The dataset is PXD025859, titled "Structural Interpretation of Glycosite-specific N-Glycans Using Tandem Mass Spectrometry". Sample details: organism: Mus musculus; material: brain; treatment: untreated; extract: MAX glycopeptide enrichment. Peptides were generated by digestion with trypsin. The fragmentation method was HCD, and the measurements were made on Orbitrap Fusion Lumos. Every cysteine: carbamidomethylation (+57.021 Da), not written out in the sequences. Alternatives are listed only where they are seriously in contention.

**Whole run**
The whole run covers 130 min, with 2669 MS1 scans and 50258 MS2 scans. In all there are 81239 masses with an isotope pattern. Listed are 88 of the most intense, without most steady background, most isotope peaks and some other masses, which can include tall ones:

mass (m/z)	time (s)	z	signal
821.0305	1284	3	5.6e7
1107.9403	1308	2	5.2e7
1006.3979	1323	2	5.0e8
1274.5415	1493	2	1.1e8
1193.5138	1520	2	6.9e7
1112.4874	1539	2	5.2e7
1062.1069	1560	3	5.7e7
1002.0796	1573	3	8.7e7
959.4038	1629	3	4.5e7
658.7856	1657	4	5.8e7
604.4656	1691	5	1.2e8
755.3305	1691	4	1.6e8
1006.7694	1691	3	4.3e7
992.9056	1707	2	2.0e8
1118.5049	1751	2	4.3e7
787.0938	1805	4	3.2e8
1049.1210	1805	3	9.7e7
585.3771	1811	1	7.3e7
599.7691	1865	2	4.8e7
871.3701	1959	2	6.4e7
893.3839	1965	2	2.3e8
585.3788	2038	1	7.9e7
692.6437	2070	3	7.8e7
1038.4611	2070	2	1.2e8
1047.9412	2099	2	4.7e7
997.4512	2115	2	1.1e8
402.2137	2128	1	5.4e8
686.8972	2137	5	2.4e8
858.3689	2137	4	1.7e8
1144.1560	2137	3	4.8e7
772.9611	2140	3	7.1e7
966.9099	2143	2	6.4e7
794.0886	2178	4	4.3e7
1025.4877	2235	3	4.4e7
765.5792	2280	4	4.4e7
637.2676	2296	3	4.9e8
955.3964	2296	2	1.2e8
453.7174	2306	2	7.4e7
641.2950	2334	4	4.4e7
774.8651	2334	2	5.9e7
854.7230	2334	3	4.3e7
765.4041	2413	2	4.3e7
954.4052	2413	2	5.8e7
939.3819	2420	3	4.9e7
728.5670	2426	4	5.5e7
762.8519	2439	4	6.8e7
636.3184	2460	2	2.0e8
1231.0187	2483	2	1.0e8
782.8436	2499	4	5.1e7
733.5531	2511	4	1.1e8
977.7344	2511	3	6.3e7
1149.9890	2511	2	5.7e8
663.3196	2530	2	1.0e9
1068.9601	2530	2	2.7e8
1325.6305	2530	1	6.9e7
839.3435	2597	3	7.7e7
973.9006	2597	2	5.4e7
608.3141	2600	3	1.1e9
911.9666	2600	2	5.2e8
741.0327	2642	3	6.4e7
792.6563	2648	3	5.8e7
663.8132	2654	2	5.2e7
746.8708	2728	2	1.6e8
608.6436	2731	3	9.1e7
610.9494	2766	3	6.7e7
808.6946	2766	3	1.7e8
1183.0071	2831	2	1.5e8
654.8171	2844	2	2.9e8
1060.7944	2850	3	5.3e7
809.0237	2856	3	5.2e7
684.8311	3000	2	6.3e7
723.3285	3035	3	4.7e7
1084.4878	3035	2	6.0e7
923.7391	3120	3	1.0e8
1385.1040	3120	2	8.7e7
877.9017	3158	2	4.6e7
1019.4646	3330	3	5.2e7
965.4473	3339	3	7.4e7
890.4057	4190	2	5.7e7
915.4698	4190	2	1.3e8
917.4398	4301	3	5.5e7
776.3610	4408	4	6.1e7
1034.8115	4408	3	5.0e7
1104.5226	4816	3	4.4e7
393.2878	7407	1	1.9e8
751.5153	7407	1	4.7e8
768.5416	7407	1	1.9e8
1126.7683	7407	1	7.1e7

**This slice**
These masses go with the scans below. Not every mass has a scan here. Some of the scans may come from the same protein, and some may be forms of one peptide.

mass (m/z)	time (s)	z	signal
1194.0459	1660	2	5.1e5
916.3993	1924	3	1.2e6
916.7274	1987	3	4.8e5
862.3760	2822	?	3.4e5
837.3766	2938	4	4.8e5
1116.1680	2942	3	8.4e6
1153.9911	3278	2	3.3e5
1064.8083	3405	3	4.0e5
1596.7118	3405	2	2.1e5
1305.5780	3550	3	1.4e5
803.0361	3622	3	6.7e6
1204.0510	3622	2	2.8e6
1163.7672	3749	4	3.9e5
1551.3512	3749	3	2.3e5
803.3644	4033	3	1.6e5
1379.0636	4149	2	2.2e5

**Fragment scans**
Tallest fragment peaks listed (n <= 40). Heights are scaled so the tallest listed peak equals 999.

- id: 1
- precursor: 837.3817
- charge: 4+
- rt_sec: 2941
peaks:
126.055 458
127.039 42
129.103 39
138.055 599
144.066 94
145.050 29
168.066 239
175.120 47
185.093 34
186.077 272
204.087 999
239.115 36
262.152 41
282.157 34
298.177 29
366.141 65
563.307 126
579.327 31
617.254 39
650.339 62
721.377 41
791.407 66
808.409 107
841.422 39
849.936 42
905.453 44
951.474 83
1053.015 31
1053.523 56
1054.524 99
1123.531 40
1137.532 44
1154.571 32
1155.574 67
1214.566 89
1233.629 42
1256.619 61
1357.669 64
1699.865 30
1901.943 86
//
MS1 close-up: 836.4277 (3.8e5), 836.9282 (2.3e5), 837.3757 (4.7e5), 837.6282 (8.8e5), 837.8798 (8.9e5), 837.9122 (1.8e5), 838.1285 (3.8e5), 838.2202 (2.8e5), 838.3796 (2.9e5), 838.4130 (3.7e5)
Interpreted peaks: y1+ +R at 175.120 | y4+ +LQY at 579.327 | y6+ +PD at 791.407 | y7+ +N at 905.453 | b2+ +TH at 239.115 | b11+ at 1233.629 | HexNAc fragment at 138.055 | HexNAc fragment at 144.066 | HexNAc-2H2O at 168.066 | HexNAc-H2O at 186.077 | HexNAc at 204.087 | HexHexNAc at 366.141 | Y0++ at 849.936 | Y1++ at 951.474 | Y2++ at 1053.015 | Y1+ at 1901.943 | Y2++ isotope at 1053.523
Candidate sequences:
1) THNLTNLNPDLQYR, glycosylated (about 1648 Da of glycan, composition uncertain) | fairly confident

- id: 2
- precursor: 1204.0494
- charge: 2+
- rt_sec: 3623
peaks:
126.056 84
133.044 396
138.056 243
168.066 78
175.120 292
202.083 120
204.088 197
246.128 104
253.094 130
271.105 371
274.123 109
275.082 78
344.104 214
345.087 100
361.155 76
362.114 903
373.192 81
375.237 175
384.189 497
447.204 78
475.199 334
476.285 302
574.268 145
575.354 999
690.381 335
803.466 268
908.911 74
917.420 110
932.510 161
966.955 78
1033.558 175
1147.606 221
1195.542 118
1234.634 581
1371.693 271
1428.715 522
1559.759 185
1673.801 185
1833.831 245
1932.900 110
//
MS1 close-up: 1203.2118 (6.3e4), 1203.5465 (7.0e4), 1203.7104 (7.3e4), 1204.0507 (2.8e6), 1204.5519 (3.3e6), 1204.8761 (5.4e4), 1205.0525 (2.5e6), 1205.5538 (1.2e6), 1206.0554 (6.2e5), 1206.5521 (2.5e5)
Interpreted peaks: y1+ +R at 175.120 | y3+ +SL at 375.237 | y4+ +T at 476.285 | y5+ +V at 575.354 | y6+ +D at 690.381 | y7+ +I at 803.466 | y8+ +E at 932.510 | y9+ +T at 1033.558 | y10+ +N at 1147.606 | y11+ +S at 1234.634 | y12+ +H at 1371.693 | y13+ +G at 1428.715 | y14+ +M at 1559.759 | y15+ +N at 1673.801 | y16+ +C at 1833.831 | y16++ at 917.420 | y17+ +V at 1932.900 | y17++ at 966.955 | b2+ +NS at 202.083 | b3+ +C at 362.114 | b4+ +I at 475.199 | b5+ +V at 574.268 | y16-NH3++ at 908.911 | b3-H2O+ at 344.104 | b3-NH3+ at 345.087 | a4+ at 447.204 | precursor-NH3++ at 1195.542 | int. CI-CO at 246.128 | int. CI at 274.123 | int. CN at 275.082 | int. SCI at 361.155 | int. CIV at 373.192 | imm C(cam) at 133.044
Candidate sequences:
1) NSCIVCNMGHSNTEIDVTSLR | confident

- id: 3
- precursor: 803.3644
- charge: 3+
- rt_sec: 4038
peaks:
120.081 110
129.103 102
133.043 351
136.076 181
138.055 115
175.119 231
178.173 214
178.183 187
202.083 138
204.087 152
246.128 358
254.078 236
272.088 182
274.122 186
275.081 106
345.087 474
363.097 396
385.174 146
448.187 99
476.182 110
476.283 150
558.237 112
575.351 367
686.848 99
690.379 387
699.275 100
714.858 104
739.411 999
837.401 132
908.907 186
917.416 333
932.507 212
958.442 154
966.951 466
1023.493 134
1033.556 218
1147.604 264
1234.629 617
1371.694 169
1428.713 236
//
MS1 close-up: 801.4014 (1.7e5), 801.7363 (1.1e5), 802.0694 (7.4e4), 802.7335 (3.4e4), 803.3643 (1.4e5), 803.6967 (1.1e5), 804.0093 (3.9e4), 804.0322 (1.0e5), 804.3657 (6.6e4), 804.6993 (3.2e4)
Against scan 2, the neutral mass is about 0.99 Da heavier. Recurring here: scan 2's y8+, y9+, y10+, y11+, y12+, y13+, y16++ and y17++. Shifted by that mass: that scan's b3+ to 363.097, b4+ to 476.182.
Interpreted peaks: y1+ +R at 175.119 | y4+ +TSL at 476.283 | y5+ +V at 575.351 | y6+ +D at 690.379 | y8+ +EI at 932.507 | y9+ +T at 1033.556 | y10+ +N at 1147.604 | y11+ +S at 1234.629 | y12+ +H at 1371.694 | y13+ +G at 1428.713 | y13++ at 714.858 | y15++ +NM at 837.401 | y16++ +C at 917.416 | y17++ +V at 966.951 | y18++ +I at 1023.493 | b3+ +N[Deamidated]SC at 363.097 | b4+ +I at 476.182 | y16-NH3++ at 908.907 | y17-NH3++ at 958.442 | b3-H2O+ at 345.087 | a4+ at 448.187 | int. SN at 202.083 | int. CI-CO at 246.128 | int. CI at 274.122 | int. CN at 275.081 | imm C(cam) at 133.043
Candidate sequences:
1) N[Deamidated]SCIVCNMGHSNTEIDVTSLR | fairly confident

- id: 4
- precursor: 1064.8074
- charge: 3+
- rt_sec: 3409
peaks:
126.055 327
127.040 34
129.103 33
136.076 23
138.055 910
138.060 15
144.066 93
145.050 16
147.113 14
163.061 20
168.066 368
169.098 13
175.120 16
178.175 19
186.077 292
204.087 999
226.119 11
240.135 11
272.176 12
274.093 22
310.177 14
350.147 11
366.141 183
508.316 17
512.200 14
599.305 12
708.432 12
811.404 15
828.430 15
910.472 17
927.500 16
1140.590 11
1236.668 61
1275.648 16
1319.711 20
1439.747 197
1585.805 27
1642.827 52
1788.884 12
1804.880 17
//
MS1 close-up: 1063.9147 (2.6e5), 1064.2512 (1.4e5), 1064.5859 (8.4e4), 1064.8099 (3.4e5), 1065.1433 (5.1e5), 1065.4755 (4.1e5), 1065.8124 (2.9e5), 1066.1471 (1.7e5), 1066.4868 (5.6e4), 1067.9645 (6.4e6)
Interpreted peaks: y1+ +K at 147.113 | y2+ +Y at 310.177 | y4+ +VV at 508.316 | y6+ +TV at 708.432 | b7+ at 828.430 | b8+ +V at 927.500 | y1-H2O+ at 129.103 | b7-NH3+ at 811.404 | b8-NH3+ at 910.472 | a2+ at 272.176 | HexNAc fragment at 138.055 | HexNAc fragment at 144.066 | HexNAc-2H2O at 168.066 | HexNAc-H2O at 186.077 | HexNAc at 204.087 | HexHexNAc at 366.141 | HexHexNAcFuc at 512.200 | Y0+ at 1236.668 | Y1+ at 1439.747 | Y1+Fuc+ at 1585.805 | Y2+ at 1642.827 | Y2+Fuc+ at 1788.884 | Y3+ at 1804.880 | imm Y at 136.076
Candidate sequences:
1) WINDTVVVYK with an N-glycan of about 1956 Da, composition not settled | fairly confident

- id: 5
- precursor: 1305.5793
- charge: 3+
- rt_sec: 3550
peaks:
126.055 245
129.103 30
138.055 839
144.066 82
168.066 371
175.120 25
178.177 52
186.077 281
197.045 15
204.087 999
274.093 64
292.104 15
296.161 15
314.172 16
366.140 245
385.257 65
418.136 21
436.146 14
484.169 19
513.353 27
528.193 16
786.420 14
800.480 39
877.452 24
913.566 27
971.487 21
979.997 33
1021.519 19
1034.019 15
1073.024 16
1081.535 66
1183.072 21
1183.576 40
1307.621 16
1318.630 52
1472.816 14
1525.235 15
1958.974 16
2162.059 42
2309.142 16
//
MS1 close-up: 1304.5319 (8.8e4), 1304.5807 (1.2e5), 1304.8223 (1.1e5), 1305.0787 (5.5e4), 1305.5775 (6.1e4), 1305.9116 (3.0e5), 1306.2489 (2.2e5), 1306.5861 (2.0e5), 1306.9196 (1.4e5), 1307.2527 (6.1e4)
Interpreted peaks: y1+ +R at 175.120 | y3+ +PL at 385.257 | y4+ +K at 513.353 | y6+ +TW at 800.480 | y7+ +I at 913.566 | y12+ at 1472.816 | HexNAc fragment at 138.055 | HexNAc fragment at 144.066 | HexNAc-2H2O at 168.066 | HexNAc-H2O at 186.077 | HexNAc at 204.087 | HexHexNAc at 366.140 | Hex2HexNAc at 528.193 | Y0++ at 979.997 | Y1++ at 1081.535 | Y2++ at 1183.072 | Y0+ at 1958.974 | Y1+ at 2162.059 | Y2++ isotope at 1183.576
Candidate sequences:
1) GEGNETNNMVITWKPLR with an N-glycan of about 1956 Da, composition not settled | fairly confident

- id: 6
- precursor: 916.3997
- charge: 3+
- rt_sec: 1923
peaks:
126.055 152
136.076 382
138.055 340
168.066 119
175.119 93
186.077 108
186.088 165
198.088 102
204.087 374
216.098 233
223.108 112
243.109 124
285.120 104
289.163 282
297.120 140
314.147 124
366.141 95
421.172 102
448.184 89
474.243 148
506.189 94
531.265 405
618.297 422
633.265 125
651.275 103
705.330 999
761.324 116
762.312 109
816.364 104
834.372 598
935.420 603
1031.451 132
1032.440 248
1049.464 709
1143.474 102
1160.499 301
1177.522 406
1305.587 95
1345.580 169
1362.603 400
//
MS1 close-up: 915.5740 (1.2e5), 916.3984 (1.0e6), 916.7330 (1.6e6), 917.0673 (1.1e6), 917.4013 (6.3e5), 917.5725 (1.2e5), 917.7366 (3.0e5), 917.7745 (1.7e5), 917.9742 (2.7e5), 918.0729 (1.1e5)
Interpreted peaks: y1+ +R at 175.119 | y3+ +GG at 289.163 | y5+ +GQ at 474.243 | y6+ +G at 531.265 | y7+ +S at 618.297 | y8+ +S at 705.330 | y9+ +E at 834.372 | y10+ +T at 935.420 | y11+ +N at 1049.464 | y12+ +Q at 1177.522 | y13+ +Q at 1305.587 | y14+ +G at 1362.603 | b2+ +QS at 216.098 | b6+ at 651.275 | b10+ at 1143.474 | y9-H2O+ at 816.364 | y11-H2O+ at 1031.451 | y11-NH3+ at 1032.440 | y12-NH3+ at 1160.499 | y14-NH3+ at 1345.580 | b2-H2O+ at 198.088 | b3-H2O+ at 285.120 | b4-H2O+ at 448.184 | b5-NH3+ at 506.189 | b6-H2O+ at 633.265 | b7-H2O+ at 761.324 | b7-NH3+ at 762.312 | int. GQ at 186.088 | int. NQ at 243.109 | int. GQQ at 314.147 | imm Y at 136.076
Candidate sequences:
1) QSSYGQQSYNNQGQQNTESSGGQGGR | confident

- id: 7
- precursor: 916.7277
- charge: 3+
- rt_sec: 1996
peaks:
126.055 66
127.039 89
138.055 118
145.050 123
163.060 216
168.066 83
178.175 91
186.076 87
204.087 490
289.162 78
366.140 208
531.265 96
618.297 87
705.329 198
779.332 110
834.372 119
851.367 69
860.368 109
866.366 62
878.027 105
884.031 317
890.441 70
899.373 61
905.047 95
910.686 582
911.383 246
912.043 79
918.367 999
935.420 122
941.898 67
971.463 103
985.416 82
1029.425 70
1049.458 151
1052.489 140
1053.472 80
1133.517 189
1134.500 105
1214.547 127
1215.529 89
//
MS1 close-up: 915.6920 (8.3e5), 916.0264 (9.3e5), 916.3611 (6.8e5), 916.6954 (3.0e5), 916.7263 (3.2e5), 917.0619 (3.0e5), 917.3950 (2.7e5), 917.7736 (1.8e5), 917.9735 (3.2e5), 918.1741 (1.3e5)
Interpreted peaks: y3+ +GGR at 289.162 | y6+ +GGQ at 531.265 | y7+ +S at 618.297 | y8+ +S at 705.329 | y9+ +E at 834.372 | y10+ +T at 935.420 | y11+ +N at 1049.458 | y17++ at 860.368 | y18++ +Y at 941.898 | y19++ +S at 985.416 | b7+ at 779.332 | b8+ +S at 866.366 | b9+ +Y at 1029.425 | y17-H2O++ at 851.367
Candidate sequences:
1) QSSYGQQSYNNQ[Deamidated]GQQNTESSGGQGGR | doubtful
2) QSSYGQQSYNN[Deamidated]QGQQNTESSGGQGGR | doubtful
3) QSSYGQQSYNNQGQ[Deamidated]QNTESSGGQGGR | doubtful
4) QSSYGQQSYNNQGQQ[Deamidated]NTESSGGQGGR | doubtful
Localization is not certain.

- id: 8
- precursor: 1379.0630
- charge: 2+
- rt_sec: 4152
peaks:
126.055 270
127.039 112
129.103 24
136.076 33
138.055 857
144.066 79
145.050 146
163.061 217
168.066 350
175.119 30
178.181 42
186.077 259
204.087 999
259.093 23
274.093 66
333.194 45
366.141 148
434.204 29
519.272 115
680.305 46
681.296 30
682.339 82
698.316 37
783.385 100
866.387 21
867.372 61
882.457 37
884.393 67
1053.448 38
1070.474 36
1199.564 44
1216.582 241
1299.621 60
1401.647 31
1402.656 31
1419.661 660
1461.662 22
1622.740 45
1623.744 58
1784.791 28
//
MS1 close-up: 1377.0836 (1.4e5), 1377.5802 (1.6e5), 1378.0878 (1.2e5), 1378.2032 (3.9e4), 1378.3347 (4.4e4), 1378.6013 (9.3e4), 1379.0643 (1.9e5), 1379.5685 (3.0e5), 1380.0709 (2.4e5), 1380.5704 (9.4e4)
Interpreted peaks: y2+ +WK at 333.194 | y3+ +W at 519.272 | y4+ +Y at 682.339 | y5+ +T at 783.385 | y6+ +V at 882.457 | b4+ at 434.204 | b6+ +TY at 698.316 | b7+ +W at 884.393 | b8+ +W at 1070.474 | y1-H2O+ at 129.103 | b6-H2O+ at 680.305 | b7-H2O+ at 866.387 | b7-NH3+ at 867.372 | b8-NH3+ at 1053.448 | HexNAc fragment at 138.055 | HexNAc fragment at 144.066 | HexNAc-2H2O at 168.066 | HexNAc-H2O at 186.077 | HexNAc at 204.087 | HexHexNAc at 366.141 | Y0+ at 1216.582 | Y1+ at 1419.661 | Y2+ at 1622.740 | Y3+ at 1784.791 | imm Y at 136.076 | Y2+ isotope at 1623.744
Candidate sequences:
1) GYNVTYWWK with an N-glycan of about 1541 Da, composition not settled | fairly confident

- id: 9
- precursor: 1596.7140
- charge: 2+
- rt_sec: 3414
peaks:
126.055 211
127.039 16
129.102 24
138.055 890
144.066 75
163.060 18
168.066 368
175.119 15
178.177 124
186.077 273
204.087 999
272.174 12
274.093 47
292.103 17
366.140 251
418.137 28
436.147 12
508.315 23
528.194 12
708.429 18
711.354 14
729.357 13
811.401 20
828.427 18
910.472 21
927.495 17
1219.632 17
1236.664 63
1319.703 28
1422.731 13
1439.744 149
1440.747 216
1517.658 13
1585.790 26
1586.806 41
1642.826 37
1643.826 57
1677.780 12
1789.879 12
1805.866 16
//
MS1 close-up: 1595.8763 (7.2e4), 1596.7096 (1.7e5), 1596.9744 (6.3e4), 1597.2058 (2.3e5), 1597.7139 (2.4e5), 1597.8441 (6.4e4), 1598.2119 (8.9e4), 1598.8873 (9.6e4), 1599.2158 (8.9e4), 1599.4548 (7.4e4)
Interpreted peaks: y4+ at 508.315 | y6+ +TV at 708.429 | b6+ at 729.357 | b7+ +V at 828.427 | b8+ +V at 927.495 | y1-H2O+ at 129.102 | b6-H2O+ at 711.354 | b7-NH3+ at 811.401 | b8-NH3+ at 910.472 | a2+ at 272.174 | HexNAc fragment at 138.055 | HexNAc fragment at 144.066 | HexNAc-2H2O at 168.066 | HexNAc-H2O at 186.077 | HexNAc at 204.087 | HexHexNAc at 366.140 | Hex2HexNAc at 528.194 | Y0+ at 1236.664 | Y1+ at 1439.744 | Y1+Fuc+ at 1585.790 | Y2+ at 1642.826 | Y1+ isotope at 1440.747 | Y1+Fuc+ isotope at 1586.806 | Y2+ isotope at 1643.826
Candidate sequences:
1) WINDTVVVYK plus an N-glycan near 1956 Da; its composition is open | fairly confident

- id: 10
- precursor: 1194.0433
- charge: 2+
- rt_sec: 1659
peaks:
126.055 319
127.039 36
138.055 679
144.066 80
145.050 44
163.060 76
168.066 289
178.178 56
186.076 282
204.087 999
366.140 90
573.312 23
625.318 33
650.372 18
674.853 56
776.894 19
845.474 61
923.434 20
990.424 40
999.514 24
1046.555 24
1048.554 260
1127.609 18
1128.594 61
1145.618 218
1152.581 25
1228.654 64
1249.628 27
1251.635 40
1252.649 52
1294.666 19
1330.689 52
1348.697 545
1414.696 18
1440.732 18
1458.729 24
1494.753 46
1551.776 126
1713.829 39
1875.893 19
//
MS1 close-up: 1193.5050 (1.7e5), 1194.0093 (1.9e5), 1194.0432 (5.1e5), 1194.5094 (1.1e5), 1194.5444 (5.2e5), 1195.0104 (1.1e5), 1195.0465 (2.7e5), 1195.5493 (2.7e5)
Interpreted peaks: y6+ at 650.372 | y10+ at 1046.555 | b10+ at 999.514 | HexNAc fragment at 138.055 | HexNAc fragment at 144.066 | HexNAc-2H2O at 168.066 | HexNAc-H2O at 186.076 | HexNAc at 204.087 | HexHexNAc at 366.140 | Y0++ at 573.312 | Y1++ at 674.853 | Y0+ at 1145.618 | Y1+ at 1348.697 | Y1+Fuc+ at 1494.753 | Y2+ at 1551.776 | Y3+ at 1713.829 | Y4+ at 1875.893
Candidate sequences:
1) VPGN[Glycan:HexNAc3Hex3Fuc1]QTSTTLK | fairly confident

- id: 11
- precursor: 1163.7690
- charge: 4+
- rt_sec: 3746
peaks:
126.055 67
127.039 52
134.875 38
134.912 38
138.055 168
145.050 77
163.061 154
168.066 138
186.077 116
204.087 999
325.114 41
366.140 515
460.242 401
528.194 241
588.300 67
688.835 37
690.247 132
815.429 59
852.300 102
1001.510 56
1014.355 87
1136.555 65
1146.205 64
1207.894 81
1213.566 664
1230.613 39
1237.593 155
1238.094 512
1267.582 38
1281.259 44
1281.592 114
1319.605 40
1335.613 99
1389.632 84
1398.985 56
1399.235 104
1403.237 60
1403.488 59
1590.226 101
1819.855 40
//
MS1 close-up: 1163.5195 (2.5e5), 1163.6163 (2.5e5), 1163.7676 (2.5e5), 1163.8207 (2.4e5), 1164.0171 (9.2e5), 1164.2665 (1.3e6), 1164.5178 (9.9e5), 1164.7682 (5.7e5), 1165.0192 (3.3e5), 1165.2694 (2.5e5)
Interpreted peaks: y4+ at 460.242 | y5+ +Q at 588.300 | y7+ +NL at 815.429 | y8+ +W at 1001.510 | y10+ +TQ at 1230.613 | b12++ at 688.835 | HexNAc fragment at 138.055 | HexNAc-2H2O at 168.066 | HexNAc-H2O at 186.077 | HexNAc at 204.087 | HexHexNAc at 366.140 | Hex2HexNAc at 528.194 | Y2+++ at 1281.259 | Y1++ at 1819.855 | Y2+++ isotope at 1281.592
Candidate sequences:
1) VSPDHQPQPQYVSYNQSSYTQWNLQPDTK with an N-glycan of about 1216 Da, composition not settled | fairly confident

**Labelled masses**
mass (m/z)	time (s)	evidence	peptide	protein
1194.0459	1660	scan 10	VPGN[Glycan:HexNAc3Hex3Fuc1]QTSTTLK	L1cam
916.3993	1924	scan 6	QSSYGQQSYNNQGQQNTESSGGQGGR	Taf15
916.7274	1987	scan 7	QSSYGQQSYNNQ[Deamidated]GQQNTESSGGQGGR (only a guess)	Taf15, if the peptide is right
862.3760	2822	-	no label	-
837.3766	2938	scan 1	THNLTNLNPDLQYR plus an N-glycan near 1648 Da; its composition is open	L1cam
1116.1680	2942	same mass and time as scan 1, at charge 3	THNLTNLNPDLQYR, glycosylated (about 1648 Da of glycan, composition uncertain)	L1cam
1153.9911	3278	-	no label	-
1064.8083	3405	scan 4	WINDTVVVYK, glycosylated (about 1956 Da of glycan, composition uncertain)	Dpp10
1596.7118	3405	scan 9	WINDTVVVYK carrying about 1956 Da of N-glycan of unsettled composition	Dpp10
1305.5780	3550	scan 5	GEGNETNNMVITWKPLR carrying about 1956 Da of N-glycan of unsettled composition	L1cam
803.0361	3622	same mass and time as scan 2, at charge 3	NSCIVCNMGHSNTEIDVTSLR	Ahcyl1
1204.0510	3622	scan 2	NSCIVCNMGHSNTEIDVTSLR	Ahcyl1
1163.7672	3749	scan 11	VSPDHQPQPQYVSYNQSSYTQWNLQPDTK, glycosylated (about 1216 Da of glycan, composition uncertain)	L1cam
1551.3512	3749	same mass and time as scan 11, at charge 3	VSPDHQPQPQYVSYNQSSYTQWNLQPDTK carrying about 1216 Da of N-glycan of unsettled composition	L1cam
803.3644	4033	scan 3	N[Deamidated]SCIVCNMGHSNTEIDVTSLR	Ahcyl1
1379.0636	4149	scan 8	GYNVTYWWK plus an N-glycan near 1541 Da; its composition is open	L1cam

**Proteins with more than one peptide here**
- Scans 1, 5, 8, 10 and 11: 5 peptides of Neural cell adhesion molecule L1 (L1cam, P11627). These scans cover residues 667-677, 722-738, 846-854, 976-989 and 1059-1087 of its 1260 residues.